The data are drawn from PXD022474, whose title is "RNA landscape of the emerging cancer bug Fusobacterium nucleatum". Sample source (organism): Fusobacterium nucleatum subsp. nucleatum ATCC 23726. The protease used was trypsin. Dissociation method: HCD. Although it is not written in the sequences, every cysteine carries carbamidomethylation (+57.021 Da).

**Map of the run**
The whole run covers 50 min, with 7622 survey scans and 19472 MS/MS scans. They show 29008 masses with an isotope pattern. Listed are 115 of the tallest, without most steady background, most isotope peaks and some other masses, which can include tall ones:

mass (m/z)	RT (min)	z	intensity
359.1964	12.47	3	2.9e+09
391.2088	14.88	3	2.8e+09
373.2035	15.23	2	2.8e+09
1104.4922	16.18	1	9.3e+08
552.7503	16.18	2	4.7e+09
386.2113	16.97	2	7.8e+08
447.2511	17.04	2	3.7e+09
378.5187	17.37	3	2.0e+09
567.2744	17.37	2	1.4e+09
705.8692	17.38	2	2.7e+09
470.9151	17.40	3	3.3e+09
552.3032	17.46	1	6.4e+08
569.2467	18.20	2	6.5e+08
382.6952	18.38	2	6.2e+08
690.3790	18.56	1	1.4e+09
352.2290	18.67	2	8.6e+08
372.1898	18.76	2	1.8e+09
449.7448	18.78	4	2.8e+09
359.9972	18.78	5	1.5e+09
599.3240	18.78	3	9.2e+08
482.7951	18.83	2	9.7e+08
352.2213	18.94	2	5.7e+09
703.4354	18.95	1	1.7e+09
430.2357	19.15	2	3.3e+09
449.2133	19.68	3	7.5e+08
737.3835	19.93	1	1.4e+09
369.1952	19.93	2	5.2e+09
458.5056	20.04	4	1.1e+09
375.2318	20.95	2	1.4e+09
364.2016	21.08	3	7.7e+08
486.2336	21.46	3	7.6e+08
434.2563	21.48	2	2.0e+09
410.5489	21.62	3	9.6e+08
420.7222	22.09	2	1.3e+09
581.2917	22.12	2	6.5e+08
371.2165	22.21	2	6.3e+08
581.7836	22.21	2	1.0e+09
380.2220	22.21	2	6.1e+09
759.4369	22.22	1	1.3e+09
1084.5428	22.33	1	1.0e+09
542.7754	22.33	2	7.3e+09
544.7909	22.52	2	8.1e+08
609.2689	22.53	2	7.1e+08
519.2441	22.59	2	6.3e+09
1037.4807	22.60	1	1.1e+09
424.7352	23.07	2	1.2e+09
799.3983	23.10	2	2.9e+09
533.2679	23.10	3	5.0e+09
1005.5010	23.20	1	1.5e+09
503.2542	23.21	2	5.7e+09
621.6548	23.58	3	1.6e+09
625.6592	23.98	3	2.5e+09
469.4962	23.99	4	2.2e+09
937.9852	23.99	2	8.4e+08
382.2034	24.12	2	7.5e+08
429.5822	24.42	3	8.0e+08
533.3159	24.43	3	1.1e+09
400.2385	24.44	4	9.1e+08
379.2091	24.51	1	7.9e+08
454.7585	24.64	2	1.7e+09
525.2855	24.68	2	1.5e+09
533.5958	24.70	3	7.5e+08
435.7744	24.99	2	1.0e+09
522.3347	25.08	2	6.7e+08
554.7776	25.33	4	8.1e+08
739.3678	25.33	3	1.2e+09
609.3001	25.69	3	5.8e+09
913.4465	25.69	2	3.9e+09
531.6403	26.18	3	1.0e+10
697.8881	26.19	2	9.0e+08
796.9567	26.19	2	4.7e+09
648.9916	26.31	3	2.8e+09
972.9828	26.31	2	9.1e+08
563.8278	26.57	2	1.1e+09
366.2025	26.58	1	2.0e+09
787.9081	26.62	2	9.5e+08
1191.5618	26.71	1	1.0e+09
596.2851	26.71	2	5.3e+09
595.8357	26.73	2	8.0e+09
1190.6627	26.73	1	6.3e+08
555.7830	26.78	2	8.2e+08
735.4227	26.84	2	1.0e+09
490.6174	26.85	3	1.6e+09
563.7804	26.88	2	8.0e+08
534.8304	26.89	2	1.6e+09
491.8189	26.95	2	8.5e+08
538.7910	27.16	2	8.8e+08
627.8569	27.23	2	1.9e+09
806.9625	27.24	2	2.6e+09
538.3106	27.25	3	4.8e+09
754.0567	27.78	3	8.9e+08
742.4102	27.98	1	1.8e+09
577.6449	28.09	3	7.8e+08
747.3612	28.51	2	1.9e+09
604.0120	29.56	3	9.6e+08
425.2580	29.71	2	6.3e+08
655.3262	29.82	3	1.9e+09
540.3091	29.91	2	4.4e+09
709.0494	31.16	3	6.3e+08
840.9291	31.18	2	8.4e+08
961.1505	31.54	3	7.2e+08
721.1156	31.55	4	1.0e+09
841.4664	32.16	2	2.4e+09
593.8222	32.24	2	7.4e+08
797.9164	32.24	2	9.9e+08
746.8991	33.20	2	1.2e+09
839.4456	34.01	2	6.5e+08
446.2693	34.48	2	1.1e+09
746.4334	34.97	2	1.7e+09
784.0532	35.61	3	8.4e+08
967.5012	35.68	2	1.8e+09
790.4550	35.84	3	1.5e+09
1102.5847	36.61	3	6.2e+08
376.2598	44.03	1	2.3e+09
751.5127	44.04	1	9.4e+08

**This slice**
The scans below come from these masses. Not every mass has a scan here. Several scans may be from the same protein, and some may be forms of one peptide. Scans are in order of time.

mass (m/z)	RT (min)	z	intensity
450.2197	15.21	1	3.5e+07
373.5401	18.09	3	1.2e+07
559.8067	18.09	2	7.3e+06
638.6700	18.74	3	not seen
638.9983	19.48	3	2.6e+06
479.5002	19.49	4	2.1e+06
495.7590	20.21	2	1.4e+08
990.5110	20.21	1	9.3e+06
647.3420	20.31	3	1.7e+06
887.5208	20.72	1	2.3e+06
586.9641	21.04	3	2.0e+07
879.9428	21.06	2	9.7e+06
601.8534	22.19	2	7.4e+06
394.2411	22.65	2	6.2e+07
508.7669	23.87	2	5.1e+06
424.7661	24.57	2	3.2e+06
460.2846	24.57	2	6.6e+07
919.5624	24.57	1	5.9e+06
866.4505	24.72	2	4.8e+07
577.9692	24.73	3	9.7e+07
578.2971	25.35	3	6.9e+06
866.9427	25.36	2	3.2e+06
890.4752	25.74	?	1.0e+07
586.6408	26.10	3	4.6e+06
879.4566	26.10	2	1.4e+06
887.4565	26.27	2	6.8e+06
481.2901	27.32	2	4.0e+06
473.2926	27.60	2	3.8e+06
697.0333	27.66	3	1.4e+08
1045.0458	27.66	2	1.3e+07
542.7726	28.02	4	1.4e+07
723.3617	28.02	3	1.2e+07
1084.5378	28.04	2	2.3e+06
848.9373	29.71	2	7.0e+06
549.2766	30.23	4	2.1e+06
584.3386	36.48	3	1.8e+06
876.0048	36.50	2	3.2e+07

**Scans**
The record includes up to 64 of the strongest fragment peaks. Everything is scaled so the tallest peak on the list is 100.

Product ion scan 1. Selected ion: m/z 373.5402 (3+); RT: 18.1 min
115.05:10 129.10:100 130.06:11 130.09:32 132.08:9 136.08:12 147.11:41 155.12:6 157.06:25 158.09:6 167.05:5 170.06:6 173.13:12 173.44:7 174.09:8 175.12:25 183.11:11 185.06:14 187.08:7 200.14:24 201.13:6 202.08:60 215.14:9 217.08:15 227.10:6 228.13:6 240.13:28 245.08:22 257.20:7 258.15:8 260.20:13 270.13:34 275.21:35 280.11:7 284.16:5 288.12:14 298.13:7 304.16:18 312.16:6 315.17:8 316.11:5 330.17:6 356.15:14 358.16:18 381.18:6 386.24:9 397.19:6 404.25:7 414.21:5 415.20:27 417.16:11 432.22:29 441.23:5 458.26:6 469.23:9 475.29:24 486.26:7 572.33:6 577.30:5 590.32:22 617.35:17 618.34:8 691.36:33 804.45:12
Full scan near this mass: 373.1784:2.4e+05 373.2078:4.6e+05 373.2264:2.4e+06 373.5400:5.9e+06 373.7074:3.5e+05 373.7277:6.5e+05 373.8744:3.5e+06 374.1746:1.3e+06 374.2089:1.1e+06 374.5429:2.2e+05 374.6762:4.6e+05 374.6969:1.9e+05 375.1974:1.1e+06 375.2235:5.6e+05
What each peak is:
m/z 129.10: y1-H2O
m/z 130.09: y1-NH3
m/z 147.11: y1
m/z 173.13: a2
m/z 183.11: b2-H2O
m/z 201.13: b2
m/z 257.20: y2-H2O
m/z 275.21: y2
m/z 315.17: b3
m/z 316.11: int DAE
m/z 330.17: int LTD
m/z 386.24: y3-H2O
m/z 404.25: y3
m/z 417.16: int TDAE
m/z 458.26: y4-NH3
m/z 475.29: y4
m/z 590.32: y5
m/z 691.36: y6
m/z 804.45: y7
Candidate: ISNLTDAEKK
Confidence in the match: 0.99
From: threonine ammonia-lyase (ilvA, D5RDB3)

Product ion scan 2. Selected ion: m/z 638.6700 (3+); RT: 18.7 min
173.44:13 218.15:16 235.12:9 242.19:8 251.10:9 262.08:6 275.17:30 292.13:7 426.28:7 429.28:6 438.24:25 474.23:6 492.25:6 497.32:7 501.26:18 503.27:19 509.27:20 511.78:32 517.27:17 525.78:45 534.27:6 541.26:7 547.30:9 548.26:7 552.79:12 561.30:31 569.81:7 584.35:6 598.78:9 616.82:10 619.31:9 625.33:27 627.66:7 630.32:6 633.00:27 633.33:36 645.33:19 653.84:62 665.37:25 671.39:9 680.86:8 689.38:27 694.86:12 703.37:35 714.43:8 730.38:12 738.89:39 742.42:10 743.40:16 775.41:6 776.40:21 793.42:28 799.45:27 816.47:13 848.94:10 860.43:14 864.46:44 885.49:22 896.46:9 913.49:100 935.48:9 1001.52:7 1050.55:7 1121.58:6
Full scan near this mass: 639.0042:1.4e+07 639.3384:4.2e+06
What each peak is:
m/z 218.15: y2
m/z 275.17: y3
m/z 292.13: int AYG
m/z 426.28: b4
m/z 438.24: y4
m/z 492.25: y5-NH3
m/z 497.32: b5
m/z 501.26: y10^2
m/z 509.27: y5
m/z 517.27: b11-NH3^2
m/z 525.78: b11^2
m/z 552.79: b12-NH3^2
m/z 561.30: b12^2
m/z 584.35: b6
m/z 616.82: b13-NH3^2
m/z 625.33: b13^2
m/z 633.00: precursor-NH3^3
m/z 633.33: precursor-NH3^3 M+1
m/z 645.33: b14-NH3^2
m/z 653.84: b14^2
m/z 665.37: y7
m/z 671.39: b7
m/z 694.86: b15-NH3^2
m/z 703.37: b15^2
m/z 714.43: a8
m/z 730.38: b16-NH3^2
m/z 738.89: b16^2
m/z 742.42: b8
m/z 776.40: y8-NH3
m/z 793.42: y8
m/z 799.45: b9
m/z 848.94: b18^2
m/z 864.46: y9
m/z 885.49: a10
m/z 896.46: b10-NH3
m/z 913.49: b10
m/z 1001.52: y10
m/z 1050.55: b11
m/z 1121.58: b12
Candidate: RGVIASSAGNHAQGVAYGAK
Confidence in the match: 0.99
From: threonine ammonia-lyase (ilvA, D5RDB3)

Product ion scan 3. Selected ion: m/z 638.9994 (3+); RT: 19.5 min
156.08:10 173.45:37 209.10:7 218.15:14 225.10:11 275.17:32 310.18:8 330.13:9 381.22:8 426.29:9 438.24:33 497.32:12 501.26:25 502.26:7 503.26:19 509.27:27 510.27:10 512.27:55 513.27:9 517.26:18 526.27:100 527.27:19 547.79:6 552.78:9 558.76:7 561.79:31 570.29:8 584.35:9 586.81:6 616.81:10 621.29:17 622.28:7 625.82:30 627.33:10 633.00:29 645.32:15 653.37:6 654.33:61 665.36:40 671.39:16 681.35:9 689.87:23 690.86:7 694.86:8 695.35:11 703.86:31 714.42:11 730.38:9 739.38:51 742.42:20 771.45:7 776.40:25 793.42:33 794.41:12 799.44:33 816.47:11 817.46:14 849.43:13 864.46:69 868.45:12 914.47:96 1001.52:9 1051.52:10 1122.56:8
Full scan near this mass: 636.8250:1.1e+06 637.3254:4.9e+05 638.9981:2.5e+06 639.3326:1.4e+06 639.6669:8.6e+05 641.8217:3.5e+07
Relative to scan 2, the neutral mass is about 0.99 Da heavier. Recurring here: scan 2's y3, y4, y5, y7, y8, y9, y10 and y10^2. Shifted by that mass, divided by the ion's charge: scan 2's b10 to 914.47, b11 to 1051.52, b11^2 to 526.27, b12 to 1122.56, b12^2 to 561.79.
What each peak is:
m/z 209.10: int HA
m/z 218.15: y2
m/z 275.17: y3
m/z 426.29: b4
m/z 438.24: y4
m/z 497.32: b5
m/z 501.26: y10^2
m/z 509.27: y5
m/z 517.26: b11-H2O^2
m/z 526.27: b11^2
m/z 552.78: b12-H2O^2
m/z 561.79: b12^2
m/z 584.35: b6
m/z 616.81: b13-H2O^2
m/z 625.82: b13^2
m/z 633.00: precursor-H2O^3
m/z 645.32: b14-H2O^2
m/z 653.37: b7-H2O
m/z 654.33: b14^2
m/z 665.36: y7
m/z 671.39: b7
m/z 694.86: b15-H2O^2
m/z 695.35: b15-NH3^2
m/z 703.86: b15^2
m/z 730.38: b16-H2O^2
m/z 739.38: b16^2
m/z 742.42: b8
m/z 771.45: a9
m/z 776.40: y8-NH3
m/z 793.42: y8
m/z 799.44: b9
m/z 849.43: b18^2
m/z 864.46: y9
m/z 914.47: b10
m/z 1001.52: y10
m/z 1051.52: b11
m/z 1122.56: b12
Candidate: RGVIASSAGN[Deamidated]HAQGVAYGAK
Confidence in the match: 0.99
From: threonine ammonia-lyase (ilvA, D5RDB3)

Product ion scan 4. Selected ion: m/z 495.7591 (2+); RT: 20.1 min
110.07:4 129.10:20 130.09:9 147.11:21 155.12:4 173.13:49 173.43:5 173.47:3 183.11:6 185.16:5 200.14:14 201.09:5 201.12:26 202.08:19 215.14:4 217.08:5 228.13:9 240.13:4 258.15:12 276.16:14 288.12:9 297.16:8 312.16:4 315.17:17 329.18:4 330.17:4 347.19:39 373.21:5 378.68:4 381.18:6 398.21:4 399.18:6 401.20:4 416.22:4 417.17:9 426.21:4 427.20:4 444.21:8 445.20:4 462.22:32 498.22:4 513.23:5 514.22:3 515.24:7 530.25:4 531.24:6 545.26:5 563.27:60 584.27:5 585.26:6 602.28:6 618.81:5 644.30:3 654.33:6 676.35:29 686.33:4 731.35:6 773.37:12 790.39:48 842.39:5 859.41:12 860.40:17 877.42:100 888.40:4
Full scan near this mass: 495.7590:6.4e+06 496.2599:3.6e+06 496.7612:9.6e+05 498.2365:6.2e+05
Against scan 1, the neutral mass is about 128.10 Da lighter. Recurring here: scan 1's b2, b3 and y1. Moved by the same mass: that scan's y3 to 276.16 (y2 here), y4 to 347.19 (y3 here), y5 to 462.22 (y4 here), y6 to 563.27 (y5 here), y7 to 676.35 (y6 here).
What each peak is:
m/z 129.10: y1-H2O
m/z 130.09: y1-NH3
m/z 147.11: y1
m/z 173.13: a2
m/z 183.11: b2-H2O
m/z 200.14: int NL-CO
m/z 201.09: int AE
m/z 201.12: b2
m/z 202.08: int SN
m/z 215.14: int LT
m/z 217.08: int TD
m/z 228.13: int NL
m/z 258.15: y2-H2O
m/z 276.16: y2
m/z 288.12: int TDA
m/z 297.16: b3-H2O
m/z 315.17: b3
m/z 329.18: y3-H2O
m/z 330.17: y3-NH3
m/z 347.19: y3
m/z 401.20: int LTDA
m/z 416.22: int SNLT
m/z 444.21: y4-H2O
m/z 462.22: y4
m/z 545.26: y5-H2O
m/z 563.27: y5
m/z 676.35: y6
m/z 773.37: y7-NH3
m/z 790.39: y7
m/z 859.41: y8-H2O
m/z 860.40: y8-NH3
m/z 877.42: y8
Candidate: ISNLTDAEK
Confidence in the match: 0.99
From: threonine ammonia-lyase (ilvA, D5RDB3)

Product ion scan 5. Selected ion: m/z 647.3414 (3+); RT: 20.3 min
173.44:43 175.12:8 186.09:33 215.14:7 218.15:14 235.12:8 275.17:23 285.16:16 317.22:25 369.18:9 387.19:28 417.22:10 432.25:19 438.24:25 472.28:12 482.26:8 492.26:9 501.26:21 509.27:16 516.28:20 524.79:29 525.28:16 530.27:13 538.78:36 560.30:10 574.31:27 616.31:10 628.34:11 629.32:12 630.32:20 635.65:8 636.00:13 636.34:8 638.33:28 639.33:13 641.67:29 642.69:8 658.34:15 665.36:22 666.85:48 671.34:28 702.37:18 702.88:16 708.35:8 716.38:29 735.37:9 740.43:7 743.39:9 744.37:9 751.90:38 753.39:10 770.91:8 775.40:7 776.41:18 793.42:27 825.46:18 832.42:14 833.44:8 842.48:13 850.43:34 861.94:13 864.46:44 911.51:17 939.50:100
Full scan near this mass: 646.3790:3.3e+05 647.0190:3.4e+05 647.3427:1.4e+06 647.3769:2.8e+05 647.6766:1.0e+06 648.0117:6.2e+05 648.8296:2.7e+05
What each peak is: none made
Candidate: not identified

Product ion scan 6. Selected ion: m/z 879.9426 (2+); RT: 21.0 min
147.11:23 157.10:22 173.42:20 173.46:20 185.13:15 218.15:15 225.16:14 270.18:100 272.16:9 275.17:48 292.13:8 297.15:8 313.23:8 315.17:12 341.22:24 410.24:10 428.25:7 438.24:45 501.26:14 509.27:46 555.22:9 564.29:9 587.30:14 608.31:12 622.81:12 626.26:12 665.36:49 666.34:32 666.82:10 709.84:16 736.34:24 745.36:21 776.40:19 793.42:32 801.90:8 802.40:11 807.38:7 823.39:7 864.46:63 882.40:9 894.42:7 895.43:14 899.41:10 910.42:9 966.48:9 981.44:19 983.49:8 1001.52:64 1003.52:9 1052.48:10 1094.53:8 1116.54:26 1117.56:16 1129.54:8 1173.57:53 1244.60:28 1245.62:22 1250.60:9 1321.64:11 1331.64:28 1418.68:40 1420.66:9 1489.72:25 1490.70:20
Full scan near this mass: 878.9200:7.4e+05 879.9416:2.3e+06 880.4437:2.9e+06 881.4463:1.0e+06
Relative to scan 3, this peptide measures about 156.11 Da lighter. Shared peaks include that scan's y3, y4, y5, y7, y8, y9, y10 and y10^2. Moved by the same mass: scan 3's b4 to 270.18 (b3 here), b5 to 341.22 (b4 here), b6 to 428.25 (b5 here), b11 to 895.43 (b10 here).
What each peak is:
m/z 147.11: y1
m/z 157.10: b2
m/z 185.13: int IA
m/z 218.15: y2
m/z 270.18: b3
m/z 272.16: int IAS
m/z 275.17: y3
m/z 292.13: int AYG
m/z 313.23: a4
m/z 341.22: b4
m/z 410.24: b5-H2O
m/z 428.25: b5
m/z 438.24: y4
m/z 501.26: y10^2
m/z 509.27: y5
m/z 587.30: y12^2
m/z 622.81: y13^2
m/z 665.36: y7
m/z 709.84: y15^2
m/z 736.34: y16-H2O^2
m/z 745.36: y16^2
m/z 776.40: y8-NH3
m/z 793.42: y8
m/z 801.90: y17^2
m/z 802.40: y17^2 M+1
m/z 864.46: y9
m/z 895.43: b10
m/z 966.48: b11
m/z 1001.52: y10
m/z 1094.53: b12
m/z 1116.54: y11
m/z 1173.57: y12
m/z 1244.60: y13
m/z 1250.60: b14
m/z 1321.64: b15
m/z 1331.64: y14
m/z 1418.68: y15
m/z 1489.72: y16
Candidate: GVIASSAGN[Deamidated]HAQGVAYGAK
Confidence in the match: 0.99
From: threonine ammonia-lyase (ilvA, D5RDB3)

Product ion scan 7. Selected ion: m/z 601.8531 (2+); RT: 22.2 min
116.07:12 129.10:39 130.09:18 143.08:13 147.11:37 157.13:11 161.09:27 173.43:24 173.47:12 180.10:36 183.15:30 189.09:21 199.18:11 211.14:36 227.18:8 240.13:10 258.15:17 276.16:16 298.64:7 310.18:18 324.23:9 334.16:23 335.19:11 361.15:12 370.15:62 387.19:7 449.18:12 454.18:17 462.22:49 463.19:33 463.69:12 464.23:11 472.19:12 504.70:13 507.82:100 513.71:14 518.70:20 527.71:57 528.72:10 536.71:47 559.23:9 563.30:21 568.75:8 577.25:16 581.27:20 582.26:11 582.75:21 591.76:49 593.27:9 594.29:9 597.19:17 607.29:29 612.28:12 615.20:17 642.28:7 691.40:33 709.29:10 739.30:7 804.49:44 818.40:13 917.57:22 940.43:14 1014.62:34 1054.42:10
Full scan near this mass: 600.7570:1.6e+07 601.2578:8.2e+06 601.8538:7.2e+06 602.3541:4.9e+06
What each peak is:
m/z 129.10: y1-H2O
m/z 130.09: y1-NH3
m/z 147.11: y1
m/z 161.09: a2
m/z 189.09: b2
m/z 258.15: a3
m/z 324.23: int PLI
m/z 335.19: y3
m/z 464.23: y4
m/z 507.82: y9^2
m/z 563.30: y5
m/z 691.40: y6
m/z 804.49: y7
m/z 917.57: y8
m/z 1014.62: y9
Candidate: STPLIKVESTK
Confidence in the match: 0.99
From: threonine ammonia-lyase (ilvA, D5RDB3)

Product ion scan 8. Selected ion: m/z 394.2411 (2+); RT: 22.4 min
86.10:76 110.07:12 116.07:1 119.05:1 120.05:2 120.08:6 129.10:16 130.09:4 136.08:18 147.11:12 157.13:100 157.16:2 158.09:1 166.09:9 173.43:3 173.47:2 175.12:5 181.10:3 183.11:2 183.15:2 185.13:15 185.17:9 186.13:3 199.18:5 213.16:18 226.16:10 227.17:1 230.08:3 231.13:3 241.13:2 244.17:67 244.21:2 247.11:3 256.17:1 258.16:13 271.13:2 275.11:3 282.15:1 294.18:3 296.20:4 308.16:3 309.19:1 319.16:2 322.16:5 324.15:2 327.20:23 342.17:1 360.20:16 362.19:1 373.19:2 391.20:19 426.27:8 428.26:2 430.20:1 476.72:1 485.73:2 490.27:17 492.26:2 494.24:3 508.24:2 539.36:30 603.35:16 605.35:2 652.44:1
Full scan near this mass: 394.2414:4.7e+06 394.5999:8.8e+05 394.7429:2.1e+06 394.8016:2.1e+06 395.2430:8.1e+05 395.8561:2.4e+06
What each peak is:
m/z 86.10: Imm-L/I
m/z 129.10: y1-H2O
m/z 130.09: y1-NH3
m/z 147.11: y1
m/z 157.13: a2
m/z 185.13: b2
m/z 185.17: int IV-CO
m/z 213.16: int IV
m/z 226.16: y2-H2O
m/z 244.17: y2
m/z 247.11: int VM[Oxidation]
m/z 327.20: y3-CH4SO
m/z 360.20: int IVM[Oxidation]
m/z 373.19: y3-H2O
m/z 391.20: y3
m/z 426.27: y4-CH4SO
m/z 490.27: y4
m/z 539.36: y5-CH4SO
m/z 603.35: y5
m/z 652.44: y6-CH4SO
Candidate: AIIVM[Oxidation]PK
Confidence in the match: 0.99
From: threonine ammonia-lyase (ilvA, D5RDB3)

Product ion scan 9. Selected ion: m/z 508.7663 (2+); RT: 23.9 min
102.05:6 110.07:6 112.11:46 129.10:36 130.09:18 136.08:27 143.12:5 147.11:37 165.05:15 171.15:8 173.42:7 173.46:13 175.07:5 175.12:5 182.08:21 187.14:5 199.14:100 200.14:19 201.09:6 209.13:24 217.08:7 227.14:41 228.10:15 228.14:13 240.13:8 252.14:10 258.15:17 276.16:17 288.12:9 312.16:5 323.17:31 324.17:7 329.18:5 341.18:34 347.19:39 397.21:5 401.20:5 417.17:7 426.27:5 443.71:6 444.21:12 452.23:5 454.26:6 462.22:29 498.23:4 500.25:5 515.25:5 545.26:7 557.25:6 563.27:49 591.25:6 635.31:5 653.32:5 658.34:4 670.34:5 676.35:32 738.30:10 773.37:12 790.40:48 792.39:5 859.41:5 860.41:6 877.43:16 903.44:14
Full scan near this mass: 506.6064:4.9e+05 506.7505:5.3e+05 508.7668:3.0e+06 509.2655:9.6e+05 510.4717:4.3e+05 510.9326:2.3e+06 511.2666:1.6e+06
Compared with scan 4, this peptide measures about 26.01 Da heavier. Shared peaks include scan 4's y1, y2, y3, y4, y5, y6, y7 and y8. Moved by the same mass: that scan's b2 to 227.14, b3 to 341.18.
What each peak is:
m/z 102.05: Imm-E
m/z 112.11: a1
m/z 129.10: y1-H2O
m/z 130.09: y1-NH3
m/z 147.11: y1
m/z 199.14: a2
m/z 201.09: int AE
m/z 209.13: b2-H2O
m/z 217.08: int TD
m/z 227.14: b2
m/z 258.15: y2-H2O
m/z 276.16: y2
m/z 288.12: int TDA
m/z 323.17: b3-H2O
m/z 329.18: y3-H2O
m/z 341.18: b3
m/z 347.19: y3
m/z 401.20: int LTDA
m/z 426.27: a4
m/z 444.21: y4-H2O
m/z 454.26: b4
m/z 462.22: y4
m/z 500.25: precursor-NH3^2
m/z 545.26: y5-H2O
m/z 563.27: y5
m/z 653.32: b6-NH3
m/z 658.34: y6-H2O
m/z 670.34: b6
m/z 676.35: y6
m/z 773.37: y7-NH3
m/z 790.40: y7
m/z 859.41: y8-H2O
m/z 860.41: y8-NH3
m/z 877.43: y8
Candidate: [Delta:H(2)C(2)]-ISNLTDAEK
Confidence in the match: 0.85
Other contenders: anything else [0.15]
From: threonine ammonia-lyase (ilvA, D5RDB3)

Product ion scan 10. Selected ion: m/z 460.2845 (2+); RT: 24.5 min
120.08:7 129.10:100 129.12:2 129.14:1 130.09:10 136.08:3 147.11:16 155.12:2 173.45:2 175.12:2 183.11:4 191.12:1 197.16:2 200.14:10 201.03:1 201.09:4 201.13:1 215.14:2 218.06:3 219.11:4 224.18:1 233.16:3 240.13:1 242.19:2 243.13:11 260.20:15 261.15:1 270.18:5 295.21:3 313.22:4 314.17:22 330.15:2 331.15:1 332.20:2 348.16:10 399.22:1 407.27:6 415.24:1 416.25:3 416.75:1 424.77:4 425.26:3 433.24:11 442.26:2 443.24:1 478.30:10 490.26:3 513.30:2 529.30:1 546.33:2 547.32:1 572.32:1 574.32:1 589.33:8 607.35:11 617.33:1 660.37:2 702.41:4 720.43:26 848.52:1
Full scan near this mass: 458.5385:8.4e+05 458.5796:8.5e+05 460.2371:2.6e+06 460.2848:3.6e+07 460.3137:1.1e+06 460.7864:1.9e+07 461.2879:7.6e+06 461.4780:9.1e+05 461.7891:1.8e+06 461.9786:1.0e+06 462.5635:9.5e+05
What each peak is:
m/z 120.08: Imm-F
m/z 129.10: y1-H2O
m/z 130.09: y1-NH3
m/z 147.11: y1
m/z 183.11: b2-NH3
m/z 200.14: b2
m/z 242.19: y2-H2O
m/z 260.20: y2
m/z 295.21: b3-H2O
m/z 313.22: b3
m/z 314.17: int LEA
m/z 332.20: int AFI
m/z 348.16: int EAF
m/z 407.27: y3
m/z 424.77: y7^2
m/z 442.26: b4
m/z 478.30: y4
m/z 513.30: b5
m/z 589.33: y5-H2O
m/z 607.35: y5
m/z 660.37: b6
m/z 702.41: y6-H2O
m/z 720.43: y6
m/z 848.52: y7
Candidate: AKLEAFIK
Confidence in the match: 0.99
From: threonine ammonia-lyase (ilvA, D5RDB3)

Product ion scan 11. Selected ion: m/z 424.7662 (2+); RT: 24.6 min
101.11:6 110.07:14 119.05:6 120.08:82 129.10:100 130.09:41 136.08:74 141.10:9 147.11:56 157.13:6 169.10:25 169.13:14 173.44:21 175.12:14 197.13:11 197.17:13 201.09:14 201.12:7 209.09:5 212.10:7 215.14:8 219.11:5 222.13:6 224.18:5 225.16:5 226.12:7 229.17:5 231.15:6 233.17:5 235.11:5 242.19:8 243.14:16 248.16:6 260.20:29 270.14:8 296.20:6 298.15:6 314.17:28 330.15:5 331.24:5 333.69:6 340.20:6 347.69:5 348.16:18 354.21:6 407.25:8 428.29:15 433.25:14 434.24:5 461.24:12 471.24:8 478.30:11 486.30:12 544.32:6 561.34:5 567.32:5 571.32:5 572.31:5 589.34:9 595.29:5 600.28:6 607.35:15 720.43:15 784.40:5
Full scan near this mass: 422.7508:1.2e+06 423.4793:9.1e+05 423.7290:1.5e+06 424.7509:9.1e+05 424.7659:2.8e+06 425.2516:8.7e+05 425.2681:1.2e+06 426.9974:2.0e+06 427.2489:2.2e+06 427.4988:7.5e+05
Against scan 10, this peptide measures about 71.04 Da lighter. Shared peaks include that scan's y1, y2, y4, y5 and y6. Moved by the same mass: scan 10's b3 to 242.19 (b2 here), b6 to 589.34 (b5 here).
What each peak is:
m/z 101.11: a1
m/z 120.08: Imm-F
m/z 129.10: y1-H2O
m/z 130.09: y1-NH3
m/z 147.11: y1
m/z 224.18: b2-H2O
m/z 225.16: b2-NH3
m/z 242.19: b2
m/z 260.20: y2
m/z 314.17: int LEA
m/z 461.24: int LEAF
m/z 478.30: y4
m/z 571.32: b5-H2O
m/z 572.31: b5-NH3
m/z 589.34: b5
m/z 607.35: y5
m/z 720.43: y6
Candidate: KLEAFIK
Confidence in the match: 0.98
From: threonine ammonia-lyase (ilvA, D5RDB3)

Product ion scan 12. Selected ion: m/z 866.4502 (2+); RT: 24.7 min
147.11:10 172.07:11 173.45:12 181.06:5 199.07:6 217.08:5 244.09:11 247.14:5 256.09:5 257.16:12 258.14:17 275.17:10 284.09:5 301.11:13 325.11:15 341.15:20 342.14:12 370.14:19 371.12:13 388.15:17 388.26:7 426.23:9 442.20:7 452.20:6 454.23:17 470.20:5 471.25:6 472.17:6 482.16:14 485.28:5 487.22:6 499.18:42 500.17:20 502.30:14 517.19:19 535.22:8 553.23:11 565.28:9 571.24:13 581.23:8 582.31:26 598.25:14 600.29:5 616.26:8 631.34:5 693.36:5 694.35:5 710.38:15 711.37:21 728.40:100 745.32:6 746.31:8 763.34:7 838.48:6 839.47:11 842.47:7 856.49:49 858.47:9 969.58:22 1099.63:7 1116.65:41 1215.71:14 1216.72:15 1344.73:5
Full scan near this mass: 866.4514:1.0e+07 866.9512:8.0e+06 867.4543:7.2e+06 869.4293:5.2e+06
What each peak is:
m/z 147.11: y1
m/z 199.07: b2-H2O
m/z 217.08: b2
m/z 244.09: int NE
m/z 256.09: b3-H2O
m/z 257.16: y2-H2O
m/z 258.14: y2-NH3
m/z 275.17: y2
m/z 301.11: int GNE
m/z 341.15: int PEN
m/z 370.14: b4-H2O
m/z 371.12: b4-NH3
m/z 388.15: b4
m/z 388.26: y3
m/z 454.23: int PENL
m/z 485.28: y4-NH3
m/z 499.18: b5-H2O
m/z 502.30: y4
m/z 517.19: b5
m/z 598.25: b6-H2O
m/z 616.26: b6
m/z 631.34: y5
m/z 710.38: y6-H2O
m/z 711.37: y6-NH3
m/z 728.40: y6
m/z 745.32: b7-H2O
m/z 746.31: b7-NH3
m/z 763.34: b7
m/z 838.48: y7-H2O
m/z 839.47: y7-NH3
m/z 856.49: y7
m/z 969.58: y8
m/z 1099.63: y9-NH3
m/z 1116.65: y9
m/z 1215.71: y10
m/z 1216.72: y10 M+1
m/z 1344.73: y11
Candidate: ESGNEVFIKPENLQK
Confidence in the match: 0.99
From: threonine ammonia-lyase (ilvA, D5RDB3)

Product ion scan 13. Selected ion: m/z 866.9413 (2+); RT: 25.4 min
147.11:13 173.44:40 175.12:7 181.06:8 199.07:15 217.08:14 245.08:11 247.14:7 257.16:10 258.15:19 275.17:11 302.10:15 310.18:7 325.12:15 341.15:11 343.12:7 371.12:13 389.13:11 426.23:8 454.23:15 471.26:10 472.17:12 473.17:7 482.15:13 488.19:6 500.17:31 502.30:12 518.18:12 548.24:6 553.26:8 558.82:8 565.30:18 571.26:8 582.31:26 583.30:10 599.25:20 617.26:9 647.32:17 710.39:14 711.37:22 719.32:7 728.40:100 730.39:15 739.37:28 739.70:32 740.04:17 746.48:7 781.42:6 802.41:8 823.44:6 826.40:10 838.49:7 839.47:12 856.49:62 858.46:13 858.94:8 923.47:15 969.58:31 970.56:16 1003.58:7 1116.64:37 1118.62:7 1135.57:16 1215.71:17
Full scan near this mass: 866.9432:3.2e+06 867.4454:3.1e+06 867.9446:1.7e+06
Relative to scan 12, the neutral mass is about 0.98 Da heavier. Recurring here: scan 12's y1, y2, y4, y6, y7, y8, y9 and y10. Shifted by that mass: that scan's b4 to 389.13, b5 to 518.18.
What each peak is:
m/z 147.11: y1
m/z 199.07: b2-H2O
m/z 217.08: b2
m/z 245.08: int N[Deamidated]E
m/z 247.14: int VF
m/z 257.16: y2-H2O
m/z 258.15: y2-NH3
m/z 275.17: y2
m/z 302.10: int GN[Deamidated]E
m/z 341.15: int PEN
m/z 371.12: b4-H2O
m/z 389.13: b4
m/z 454.23: int PENL
m/z 500.17: b5-H2O
m/z 502.30: y4
m/z 518.18: b5
m/z 558.82: y9^2
m/z 710.39: y6-H2O
m/z 711.37: y6-NH3
m/z 728.40: y6
m/z 730.39: y12^2
m/z 802.41: y14^2
m/z 838.49: y7-H2O
m/z 839.47: y7-NH3
m/z 856.49: y7
m/z 969.58: y8
m/z 1116.64: y9
m/z 1215.71: y10
Candidate: ESGN[Deamidated]EVFIKPENLQK
Confidence in the match: 0.99
From: threonine ammonia-lyase (ilvA, D5RDB3)

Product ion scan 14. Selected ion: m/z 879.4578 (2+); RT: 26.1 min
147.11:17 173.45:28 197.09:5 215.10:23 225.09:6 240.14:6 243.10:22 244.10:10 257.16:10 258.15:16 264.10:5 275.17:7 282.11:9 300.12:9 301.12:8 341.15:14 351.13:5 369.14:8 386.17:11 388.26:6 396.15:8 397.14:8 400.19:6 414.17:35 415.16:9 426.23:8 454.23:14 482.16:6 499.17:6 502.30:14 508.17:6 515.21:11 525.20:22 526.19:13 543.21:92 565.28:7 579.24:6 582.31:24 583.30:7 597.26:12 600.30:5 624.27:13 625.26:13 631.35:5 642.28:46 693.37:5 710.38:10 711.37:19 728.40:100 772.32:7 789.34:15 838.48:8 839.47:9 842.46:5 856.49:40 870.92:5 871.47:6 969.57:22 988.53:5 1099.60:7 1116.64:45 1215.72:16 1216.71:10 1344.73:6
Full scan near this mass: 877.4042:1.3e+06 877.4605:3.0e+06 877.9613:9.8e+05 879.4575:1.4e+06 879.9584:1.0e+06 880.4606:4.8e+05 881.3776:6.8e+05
Relative to scan 12, this peptide measures about 26.02 Da heavier. Recurring here: scan 12's y3, y4, y5, y6, y7, y8, y9 and y10. Shifted by that mass: scan 12's b2 to 243.10, b4 to 414.17, b5 to 543.21, b6 to 642.28, b7 to 789.34.
What each peak is:
m/z 147.11: y1
m/z 215.10: a2
m/z 225.09: b2-H2O
m/z 243.10: b2
m/z 244.10: int NE
m/z 257.16: y2-H2O
m/z 258.15: y2-NH3
m/z 275.17: y2
m/z 282.11: b3-H2O
m/z 300.12: b3
m/z 301.12: int GNE
m/z 341.15: int PEN
m/z 386.17: a4
m/z 388.26: y3
m/z 396.15: b4-H2O
m/z 397.14: b4-NH3
m/z 400.19: int GNEV
m/z 414.17: b4
m/z 454.23: int PENL
m/z 502.30: y4
m/z 515.21: a5
m/z 525.20: b5-H2O
m/z 543.21: b5
m/z 624.27: b6-H2O
m/z 625.26: b6-NH3
m/z 631.35: y5
m/z 642.28: b6
m/z 710.38: y6-H2O
m/z 711.37: y6-NH3
m/z 728.40: y6
m/z 772.32: b7-NH3
m/z 789.34: b7
m/z 838.48: y7-H2O
m/z 839.47: y7-NH3
m/z 856.49: y7
m/z 969.57: y8
m/z 1099.60: y9-NH3
m/z 1116.64: y9
m/z 1215.72: y10
Candidate: [Delta:H(2)C(2)]-ESGNEVFIKPENLQK
Confidence in the match: 0.90
From: threonine ammonia-lyase (ilvA, D5RDB3)

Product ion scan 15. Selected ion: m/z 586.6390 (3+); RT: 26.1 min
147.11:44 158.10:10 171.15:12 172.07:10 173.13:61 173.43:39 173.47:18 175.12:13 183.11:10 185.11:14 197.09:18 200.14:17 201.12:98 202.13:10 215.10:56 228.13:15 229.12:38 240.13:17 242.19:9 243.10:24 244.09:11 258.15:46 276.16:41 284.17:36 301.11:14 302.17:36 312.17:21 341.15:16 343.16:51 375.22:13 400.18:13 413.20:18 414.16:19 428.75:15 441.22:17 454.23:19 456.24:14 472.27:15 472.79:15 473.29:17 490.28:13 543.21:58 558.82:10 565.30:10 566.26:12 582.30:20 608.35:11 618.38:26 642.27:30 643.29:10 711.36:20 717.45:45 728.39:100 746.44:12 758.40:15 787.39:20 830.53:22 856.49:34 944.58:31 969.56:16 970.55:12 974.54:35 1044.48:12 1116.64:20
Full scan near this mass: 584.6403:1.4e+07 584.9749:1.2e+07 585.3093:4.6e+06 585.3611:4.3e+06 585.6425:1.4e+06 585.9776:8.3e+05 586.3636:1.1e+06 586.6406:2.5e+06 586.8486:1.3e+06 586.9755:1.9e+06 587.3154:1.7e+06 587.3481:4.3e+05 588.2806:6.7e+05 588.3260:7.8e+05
Same neutral mass as scan 14, at another charge and at about the same time. Shared peaks include that scan's b4, b5, b6, y1, y6, y7, y8 and y9.
What each peak is:
m/z 147.11: y1
m/z 215.10: a2
m/z 243.10: b2
m/z 258.15: y2-NH3
m/z 301.11: int GNE
m/z 341.15: int PEN
m/z 343.16: int NEV
m/z 400.18: int GNEV
m/z 414.16: b4
m/z 428.75: y7^2
m/z 454.23: int PENL
m/z 543.21: b5
m/z 558.82: y9^2
m/z 642.27: b6
m/z 711.36: y6-NH3
m/z 728.39: y6
m/z 758.40: y13^2
m/z 856.49: y7
m/z 969.56: y8
m/z 1116.64: y9
Candidate: [Delta:H(2)C(2)]-ESGNEVFIKPENLQK
Confidence in the match: 0.90
From: threonine ammonia-lyase (ilvA, D5RDB3)

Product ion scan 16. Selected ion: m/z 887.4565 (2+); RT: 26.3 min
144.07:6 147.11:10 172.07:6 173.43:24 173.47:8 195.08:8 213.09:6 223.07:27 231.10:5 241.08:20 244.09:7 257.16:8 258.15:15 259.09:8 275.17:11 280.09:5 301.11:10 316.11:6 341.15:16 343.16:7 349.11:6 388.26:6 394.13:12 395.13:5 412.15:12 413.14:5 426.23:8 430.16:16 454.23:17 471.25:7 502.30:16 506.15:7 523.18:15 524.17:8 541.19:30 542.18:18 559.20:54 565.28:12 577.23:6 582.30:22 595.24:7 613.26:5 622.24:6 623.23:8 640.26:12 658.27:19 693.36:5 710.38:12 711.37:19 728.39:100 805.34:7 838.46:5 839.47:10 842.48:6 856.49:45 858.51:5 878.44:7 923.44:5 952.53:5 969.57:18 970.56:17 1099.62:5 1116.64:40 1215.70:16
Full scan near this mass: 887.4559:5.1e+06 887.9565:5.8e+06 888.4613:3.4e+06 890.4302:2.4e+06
Against scan 12, the neutral mass is about 42.01 Da heavier. Shared peaks include scan 12's y2, y3, y4, y6, y7, y8, y9 and y10. Shifted by that mass: that scan's b2 to 259.09, b4 to 430.16, b5 to 559.20, b6 to 658.27, b7 to 805.34.
What each peak is:
m/z 144.07: a1
m/z 147.11: y1
m/z 172.07: int GN
m/z 231.10: a2
m/z 241.08: b2-H2O
m/z 244.09: int NE
m/z 257.16: y2-H2O
m/z 258.15: y2-NH3
m/z 259.09: b2
m/z 275.17: y2
m/z 301.11: int GNE
m/z 316.11: b3
m/z 341.15: int PEN
m/z 388.26: y3
m/z 412.15: b4-H2O
m/z 413.14: b4-NH3
m/z 430.16: b4
m/z 454.23: int PENL
m/z 502.30: y4
m/z 541.19: b5-H2O
m/z 559.20: b5
m/z 640.26: b6-H2O
m/z 658.27: b6
m/z 710.38: y6-H2O
m/z 711.37: y6-NH3
m/z 728.39: y6
m/z 805.34: b7
m/z 839.47: y7-NH3
m/z 856.49: y7
m/z 878.44: precursor-H2O^2
m/z 969.57: y8
m/z 1099.62: y9-NH3
m/z 1116.64: y9
m/z 1215.70: y10
Candidate: [Acetyl]-ESGNEVFIKPENLQK
Confidence in the match: 0.90
From: threonine ammonia-lyase (ilvA, D5RDB3)

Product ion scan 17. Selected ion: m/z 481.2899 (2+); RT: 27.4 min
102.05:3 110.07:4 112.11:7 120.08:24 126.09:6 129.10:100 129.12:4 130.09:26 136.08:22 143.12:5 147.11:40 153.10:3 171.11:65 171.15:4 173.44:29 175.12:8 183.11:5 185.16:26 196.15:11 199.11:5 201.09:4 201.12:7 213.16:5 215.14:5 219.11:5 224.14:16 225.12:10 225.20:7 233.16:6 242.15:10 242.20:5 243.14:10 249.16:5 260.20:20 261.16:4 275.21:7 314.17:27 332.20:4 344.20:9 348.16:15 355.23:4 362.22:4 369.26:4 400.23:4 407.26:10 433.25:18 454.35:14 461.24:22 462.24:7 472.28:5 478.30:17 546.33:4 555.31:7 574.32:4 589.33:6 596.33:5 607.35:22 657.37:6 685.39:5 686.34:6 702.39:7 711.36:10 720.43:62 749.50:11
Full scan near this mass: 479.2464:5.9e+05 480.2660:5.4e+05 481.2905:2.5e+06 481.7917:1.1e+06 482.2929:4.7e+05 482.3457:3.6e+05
Compared with scan 10, this peptide measures about 42.01 Da heavier. The peaks in common include that scan's y1, y2, y3, y4, y5 and y6. Moved by the same mass: that scan's b2 to 242.15, b3 to 355.23, b5 to 555.31.
What each peak is:
m/z 102.05: Imm-E
m/z 120.08: Imm-F
m/z 129.10: y1-H2O
m/z 130.09: y1-NH3
m/z 147.11: y1
m/z 224.14: b2-H2O
m/z 225.12: b2-NH3
m/z 242.15: b2
m/z 260.20: y2
m/z 314.17: int LEA
m/z 348.16: int EAF
m/z 355.23: b3
m/z 407.26: y3
m/z 461.24: int LEAF
m/z 472.28: precursor-H2O^2
m/z 478.30: y4
m/z 555.31: b5
m/z 589.33: y5-H2O
m/z 607.35: y5
m/z 720.43: y6
Candidate: [Acetyl]-AKLEAFIK
Confidence in the match: 0.99
From: threonine ammonia-lyase (ilvA, D5RDB3)

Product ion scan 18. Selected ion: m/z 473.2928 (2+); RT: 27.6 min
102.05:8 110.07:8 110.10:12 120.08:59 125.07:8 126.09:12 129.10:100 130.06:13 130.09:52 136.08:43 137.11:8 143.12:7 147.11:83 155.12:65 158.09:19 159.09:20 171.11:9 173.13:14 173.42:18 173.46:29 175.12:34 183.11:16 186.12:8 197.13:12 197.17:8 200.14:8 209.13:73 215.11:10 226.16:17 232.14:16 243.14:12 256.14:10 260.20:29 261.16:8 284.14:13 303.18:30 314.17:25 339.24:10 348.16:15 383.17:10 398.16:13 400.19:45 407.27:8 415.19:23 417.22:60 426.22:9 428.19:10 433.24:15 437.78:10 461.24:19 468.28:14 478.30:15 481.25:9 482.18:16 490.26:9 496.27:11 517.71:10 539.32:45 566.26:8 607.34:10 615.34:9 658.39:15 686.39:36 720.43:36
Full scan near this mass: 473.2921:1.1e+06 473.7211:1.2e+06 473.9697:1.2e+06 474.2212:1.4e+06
Against scan 10, the neutral mass is about 26.02 Da heavier. Shared peaks include that scan's y1, y2, y3, y4 and y6. Moved by the same mass: scan 10's b2 to 226.16, b3 to 339.24, b4 to 468.28, b5 to 539.32, b6 to 686.39.
What each peak is:
m/z 102.05: Imm-E
m/z 120.08: Imm-F
m/z 129.10: y1-H2O
m/z 130.09: y1-NH3
m/z 147.11: y1
m/z 209.13: b2-NH3
m/z 226.16: b2
m/z 260.20: y2
m/z 261.16: b5-H2O^2
m/z 314.17: int LEA
m/z 339.24: b3
m/z 348.16: int EAF
m/z 407.27: y3
m/z 461.24: int LEAF
m/z 468.28: b4
m/z 478.30: y4
m/z 539.32: b5
m/z 658.39: a6
m/z 686.39: b6
m/z 720.43: y6
Candidate: [Delta:H(2)C(2)]-AKLEAFIK
Confidence in the match: 0.90
From: threonine ammonia-lyase (ilvA, D5RDB3)

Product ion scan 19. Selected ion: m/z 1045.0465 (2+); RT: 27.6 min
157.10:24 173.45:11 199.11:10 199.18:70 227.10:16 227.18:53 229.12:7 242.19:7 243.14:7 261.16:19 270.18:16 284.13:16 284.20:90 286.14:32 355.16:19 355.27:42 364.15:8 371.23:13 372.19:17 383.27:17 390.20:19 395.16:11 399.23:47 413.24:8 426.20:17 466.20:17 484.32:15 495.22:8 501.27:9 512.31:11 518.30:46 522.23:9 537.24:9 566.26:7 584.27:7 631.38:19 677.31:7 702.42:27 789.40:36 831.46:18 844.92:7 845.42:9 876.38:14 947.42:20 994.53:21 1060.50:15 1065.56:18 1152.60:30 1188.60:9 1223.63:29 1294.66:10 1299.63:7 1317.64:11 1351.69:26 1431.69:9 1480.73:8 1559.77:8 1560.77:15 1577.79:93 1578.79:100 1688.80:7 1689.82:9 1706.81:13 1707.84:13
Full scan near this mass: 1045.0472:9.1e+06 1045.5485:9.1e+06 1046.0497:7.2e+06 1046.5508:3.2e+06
What each peak is:
m/z 157.10: int GV
m/z 199.11: int EP-CO
m/z 199.18: a2
m/z 227.10: int EP
m/z 227.18: b2
m/z 229.12: int VE
m/z 242.19: int IK
m/z 261.16: y2
m/z 270.18: int IGV
m/z 284.13: int PEG
m/z 284.20: b3
m/z 286.14: int GVE
m/z 355.16: int PEGA
m/z 355.27: a4
m/z 364.15: int AYE
m/z 371.23: int IKE
m/z 372.19: y3-H2O
m/z 383.27: b4
m/z 390.20: y3
m/z 399.23: int IGVE
m/z 426.20: int PEGAA
m/z 484.32: a5
m/z 501.27: y4-NH3
m/z 512.31: b5
m/z 518.30: y4
m/z 631.38: y5
m/z 702.42: y6
m/z 789.40: y15^2
m/z 831.46: y7
m/z 844.92: y16-H2O^2
m/z 845.42: y16-H2O^2 M+1
m/z 994.53: y8
m/z 1065.56: y9
m/z 1152.60: y10
m/z 1223.63: y11
m/z 1294.66: y12
m/z 1351.69: y13
m/z 1480.73: y14
m/z 1559.77: y15-H2O
m/z 1560.77: y15-NH3
m/z 1577.79: y15
m/z 1578.79: y15 M+1
m/z 1688.80: y16-H2O
Candidate: IIGVEPEGAASAYEAIKENK
Confidence in the match: 0.99
From: threonine ammonia-lyase (ilvA, D5RDB3)

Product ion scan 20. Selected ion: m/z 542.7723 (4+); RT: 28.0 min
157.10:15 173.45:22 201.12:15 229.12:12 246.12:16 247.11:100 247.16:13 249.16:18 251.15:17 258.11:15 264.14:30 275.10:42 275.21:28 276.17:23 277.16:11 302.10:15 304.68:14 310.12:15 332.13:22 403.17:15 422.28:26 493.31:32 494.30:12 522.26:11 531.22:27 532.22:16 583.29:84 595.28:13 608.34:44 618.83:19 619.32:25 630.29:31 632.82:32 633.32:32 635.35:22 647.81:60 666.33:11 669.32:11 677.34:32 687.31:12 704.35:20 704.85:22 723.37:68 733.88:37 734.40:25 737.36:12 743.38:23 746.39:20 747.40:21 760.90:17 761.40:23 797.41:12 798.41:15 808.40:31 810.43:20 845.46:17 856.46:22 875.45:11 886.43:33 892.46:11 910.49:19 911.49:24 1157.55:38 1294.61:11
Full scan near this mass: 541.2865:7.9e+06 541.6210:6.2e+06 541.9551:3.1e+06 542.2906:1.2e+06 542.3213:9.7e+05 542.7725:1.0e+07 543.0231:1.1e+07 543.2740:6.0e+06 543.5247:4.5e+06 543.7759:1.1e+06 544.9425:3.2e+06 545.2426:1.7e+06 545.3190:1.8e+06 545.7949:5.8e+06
What each peak is:
m/z 201.12: int EV-CO
m/z 229.12: int EV
m/z 247.16: y4^2
m/z 251.15: int LH
m/z 258.11: int GAE
m/z 264.14: a2
m/z 275.10: b2-NH3
m/z 275.21: y2
m/z 276.17: int FK
m/z 302.10: int DDA
m/z 304.68: y5^2
m/z 310.12: int HGD
m/z 332.13: b3-NH3
m/z 403.17: b4-NH3
m/z 422.28: y3
m/z 493.31: y4
m/z 531.22: b5-H2O
m/z 583.29: b11-H2O^2
m/z 608.34: y5
m/z 630.29: b6-H2O
m/z 632.82: b12-H2O^2
m/z 633.32: b12-NH3^2
m/z 647.81: y11^2
m/z 704.35: y12^2
m/z 704.85: y12^2 M+1
m/z 723.37: y6
m/z 743.38: b7-H2O
m/z 760.90: y13^2
m/z 761.40: b7
m/z 810.43: y14^2
m/z 856.46: b8-H2O
m/z 886.43: y7
m/z 1157.55: y10
m/z 1294.61: y11
Candidate: QYGAEVILHGDVYDDAFKK
Confidence in the match: 0.99
From: threonine ammonia-lyase (ilvA, D5RDB3)

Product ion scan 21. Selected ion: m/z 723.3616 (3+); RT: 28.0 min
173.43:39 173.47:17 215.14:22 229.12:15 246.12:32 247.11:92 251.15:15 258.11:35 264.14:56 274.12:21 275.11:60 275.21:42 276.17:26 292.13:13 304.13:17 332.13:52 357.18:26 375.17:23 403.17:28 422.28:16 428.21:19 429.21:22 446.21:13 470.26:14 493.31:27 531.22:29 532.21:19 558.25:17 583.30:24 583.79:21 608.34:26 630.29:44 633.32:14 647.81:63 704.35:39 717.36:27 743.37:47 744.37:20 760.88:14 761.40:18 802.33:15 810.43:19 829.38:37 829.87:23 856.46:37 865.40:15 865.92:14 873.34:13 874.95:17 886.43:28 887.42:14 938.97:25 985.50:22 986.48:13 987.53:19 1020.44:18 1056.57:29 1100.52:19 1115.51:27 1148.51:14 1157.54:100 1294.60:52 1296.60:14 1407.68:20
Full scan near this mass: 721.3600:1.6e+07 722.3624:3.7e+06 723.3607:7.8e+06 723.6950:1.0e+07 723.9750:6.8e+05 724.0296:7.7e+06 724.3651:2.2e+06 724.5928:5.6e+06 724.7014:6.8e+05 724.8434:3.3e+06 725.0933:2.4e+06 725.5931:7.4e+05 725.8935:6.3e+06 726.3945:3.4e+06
Same neutral mass as scan 20, in a different charge state and at about the same time. Recurring here: that scan's y5, y7, y10, y11, y11^2, y12^2, y13^2 and y14^2.
What each peak is:
m/z 229.12: int EV
m/z 251.15: int LH
m/z 258.11: int GAE
m/z 264.14: a2
m/z 274.12: b2-H2O
m/z 275.11: b2-NH3
m/z 275.21: y2
m/z 276.17: int FK
m/z 292.13: b2
m/z 332.13: b3-NH3
m/z 357.18: int GAEV
m/z 403.17: b4-NH3
m/z 422.28: y3
m/z 493.31: y4
m/z 531.22: b5-H2O
m/z 532.21: b5-NH3
m/z 583.79: b11-NH3^2
m/z 608.34: y5
m/z 630.29: b6-H2O
m/z 633.32: b12-NH3^2
m/z 647.81: y11^2
m/z 704.35: y12^2
m/z 717.36: precursor-H2O^3
m/z 743.37: b7-H2O
m/z 744.37: b7-NH3
m/z 760.88: y13^2
m/z 761.40: b7
m/z 810.43: y14^2
m/z 829.38: b15-H2O^2
m/z 829.87: b15-NH3^2
m/z 856.46: b8-H2O
m/z 865.40: b16-NH3^2
m/z 874.95: y15^2
m/z 886.43: y7
m/z 938.97: y17^2
m/z 985.50: y8
m/z 1100.52: y9
m/z 1157.54: y10
m/z 1294.60: y11
m/z 1407.68: y12
Candidate: QYGAEVILHGDVYDDAFKK
Confidence in the match: 0.99
From: threonine ammonia-lyase (ilvA, D5RDB3)

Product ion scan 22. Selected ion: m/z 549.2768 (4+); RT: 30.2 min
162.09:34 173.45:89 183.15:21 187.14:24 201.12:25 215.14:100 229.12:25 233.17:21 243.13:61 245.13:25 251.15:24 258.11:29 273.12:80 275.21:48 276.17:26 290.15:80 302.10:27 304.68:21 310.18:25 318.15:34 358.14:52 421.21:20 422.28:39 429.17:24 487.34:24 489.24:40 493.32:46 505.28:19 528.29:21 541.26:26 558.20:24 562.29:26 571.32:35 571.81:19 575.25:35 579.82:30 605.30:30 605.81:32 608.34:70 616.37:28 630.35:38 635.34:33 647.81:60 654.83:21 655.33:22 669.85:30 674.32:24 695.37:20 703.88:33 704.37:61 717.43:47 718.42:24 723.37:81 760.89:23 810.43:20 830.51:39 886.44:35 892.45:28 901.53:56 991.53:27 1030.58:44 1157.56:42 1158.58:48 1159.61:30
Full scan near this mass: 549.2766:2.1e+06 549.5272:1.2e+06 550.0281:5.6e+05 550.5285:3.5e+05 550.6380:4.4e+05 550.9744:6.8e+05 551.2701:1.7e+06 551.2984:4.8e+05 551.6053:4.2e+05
Compared with scan 21, the neutral mass is about 26.02 Da heavier. The peaks in common include that scan's y3, y4, y5, y7, y10, y11^2, y13^2 and y14^2. Moved by the same mass: that scan's b2 to 318.15.
What each peak is:
m/z 258.11: int GAE
m/z 275.21: y2
m/z 290.15: a2
m/z 302.10: int DDA
m/z 304.68: y5^2
m/z 318.15: b2
m/z 358.14: b3-NH3
m/z 422.28: y3
m/z 429.17: b4-NH3
m/z 493.32: y4
m/z 575.25: b5
m/z 605.30: b11^2
m/z 608.34: y5
m/z 647.81: y11^2
m/z 654.83: b12^2
m/z 655.33: b12^2 M+1
m/z 674.32: b6
m/z 723.37: y6
m/z 760.89: y13^2
m/z 810.43: y14^2
m/z 886.44: y7
m/z 1157.56: y10
Candidate: [Delta:H(2)C(2)]-QYGAEVILHGDVYDDAFKK
Confidence in the match: 0.75
Other contenders: anything else [0.25]
From: threonine ammonia-lyase (ilvA, D5RDB3), if the peptide is right

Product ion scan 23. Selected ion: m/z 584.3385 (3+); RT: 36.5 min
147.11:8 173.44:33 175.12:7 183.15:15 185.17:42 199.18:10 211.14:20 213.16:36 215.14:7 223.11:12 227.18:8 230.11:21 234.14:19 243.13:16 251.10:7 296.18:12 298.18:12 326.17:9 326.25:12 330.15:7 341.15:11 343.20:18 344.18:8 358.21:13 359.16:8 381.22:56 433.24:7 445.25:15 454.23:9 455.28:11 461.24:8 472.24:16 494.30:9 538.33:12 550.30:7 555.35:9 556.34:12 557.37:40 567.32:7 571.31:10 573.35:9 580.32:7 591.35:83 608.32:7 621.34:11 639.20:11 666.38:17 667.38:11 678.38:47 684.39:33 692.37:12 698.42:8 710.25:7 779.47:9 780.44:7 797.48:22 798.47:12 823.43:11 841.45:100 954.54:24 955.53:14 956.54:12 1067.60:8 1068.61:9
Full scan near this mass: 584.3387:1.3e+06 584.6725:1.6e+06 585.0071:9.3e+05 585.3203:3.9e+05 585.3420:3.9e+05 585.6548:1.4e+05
What each peak is:
m/z 147.11: y1
m/z 183.15: int PI-CO
m/z 185.17: a2
m/z 199.18: int LL-CO
m/z 211.14: int PI
m/z 213.16: b2
m/z 215.14: int LE-CO
m/z 223.11: int YS-CO
m/z 227.18: int LL
m/z 230.11: int TQ
m/z 234.14: y2
m/z 243.13: int LE
m/z 251.10: int YS
m/z 296.18: y5^2
m/z 298.18: int SPI
m/z 326.17: int LET-H2O
m/z 326.25: b3
m/z 341.15: int ETQ-H2O
m/z 343.20: int TQL
m/z 344.18: int LET
m/z 358.21: int PIF
m/z 359.16: int ETQ
m/z 381.22: y3
m/z 445.25: int SPIF
m/z 455.28: b4
m/z 461.24: int IYSP
m/z 472.24: int LETQ
m/z 494.30: y4
m/z 538.33: b5-H2O
m/z 556.34: b5
m/z 591.35: y5
m/z 666.38: b6-H2O
m/z 667.38: b6-NH3
m/z 678.38: y6
m/z 684.39: b6
m/z 779.47: b7-H2O
m/z 780.44: b7-NH3
m/z 797.48: b7
m/z 823.43: y7-H2O
m/z 841.45: y7
m/z 954.54: y8
m/z 1067.60: y9
m/z 1068.61: y9 M+1
Candidate: VLLETQLIYSPIFSK
Confidence in the match: 0.99
From: threonine ammonia-lyase (ilvA, D5RDB3)

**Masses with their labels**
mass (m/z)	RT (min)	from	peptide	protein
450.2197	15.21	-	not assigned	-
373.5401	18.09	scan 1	ISNLTDAEKK	ilvA
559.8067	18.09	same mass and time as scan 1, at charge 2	ISNLTDAEKK	ilvA
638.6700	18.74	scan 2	RGVIASSAGNHAQGVAYGAK	ilvA
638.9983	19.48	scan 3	RGVIASSAGN[Deamidated]HAQGVAYGAK	ilvA
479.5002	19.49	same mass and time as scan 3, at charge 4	RGVIASSAGN[Deamidated]HAQGVAYGAK	ilvA
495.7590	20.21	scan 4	ISNLTDAEK	ilvA
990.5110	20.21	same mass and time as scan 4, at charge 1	ISNLTDAEK	ilvA
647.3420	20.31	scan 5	not assigned	-
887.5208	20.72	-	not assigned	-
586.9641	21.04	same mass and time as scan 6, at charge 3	GVIASSAGN[Deamidated]HAQGVAYGAK	ilvA
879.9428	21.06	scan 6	GVIASSAGN[Deamidated]HAQGVAYGAK	ilvA
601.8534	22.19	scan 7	STPLIKVESTK	ilvA
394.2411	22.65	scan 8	AIIVM[Oxidation]PK	ilvA
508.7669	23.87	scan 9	[Delta:H(2)C(2)]-ISNLTDAEK	ilvA
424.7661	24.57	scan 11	KLEAFIK	ilvA
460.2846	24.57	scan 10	AKLEAFIK	ilvA
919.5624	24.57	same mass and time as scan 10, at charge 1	AKLEAFIK	ilvA
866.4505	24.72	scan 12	ESGNEVFIKPENLQK	ilvA
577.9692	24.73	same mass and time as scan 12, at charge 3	ESGNEVFIKPENLQK	ilvA
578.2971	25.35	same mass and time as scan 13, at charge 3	ESGN[Deamidated]EVFIKPENLQK	ilvA
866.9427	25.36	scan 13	ESGN[Deamidated]EVFIKPENLQK	ilvA
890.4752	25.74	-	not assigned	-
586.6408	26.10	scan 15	[Delta:H(2)C(2)]-ESGNEVFIKPENLQK	ilvA
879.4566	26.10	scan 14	[Delta:H(2)C(2)]-ESGNEVFIKPENLQK	ilvA
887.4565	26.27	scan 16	[Acetyl]-ESGNEVFIKPENLQK	ilvA
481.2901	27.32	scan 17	[Acetyl]-AKLEAFIK	ilvA
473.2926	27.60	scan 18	[Delta:H(2)C(2)]-AKLEAFIK	ilvA
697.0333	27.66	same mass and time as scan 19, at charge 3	IIGVEPEGAASAYEAIKENK	ilvA
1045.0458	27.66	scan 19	IIGVEPEGAASAYEAIKENK	ilvA
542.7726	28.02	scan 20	QYGAEVILHGDVYDDAFKK	ilvA
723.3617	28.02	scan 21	QYGAEVILHGDVYDDAFKK	ilvA
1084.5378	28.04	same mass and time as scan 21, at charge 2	QYGAEVILHGDVYDDAFKK	ilvA
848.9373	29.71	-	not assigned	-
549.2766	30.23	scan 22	[Delta:H(2)C(2)]-QYGAEVILHGDVYDDAFKK (uncertain)	ilvA, if the peptide is right
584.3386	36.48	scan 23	VLLETQLIYSPIFSK	ilvA
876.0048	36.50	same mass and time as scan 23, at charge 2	VLLETQLIYSPIFSK	ilvA

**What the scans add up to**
- Scans 1, 2, 3, 4, 6, 7, 8, 9, 10, 11, 12, 13, 14, 15, 16, 17, 18, 19, 20, 21 and 23: 12 peptides of threonine ammonia-lyase (ilvA, D5RDB3). These scans cover residues 2-9, 17-46, 59-88, 94-130 and 198-217 of its 404 residues. Scan 22 may belong here too.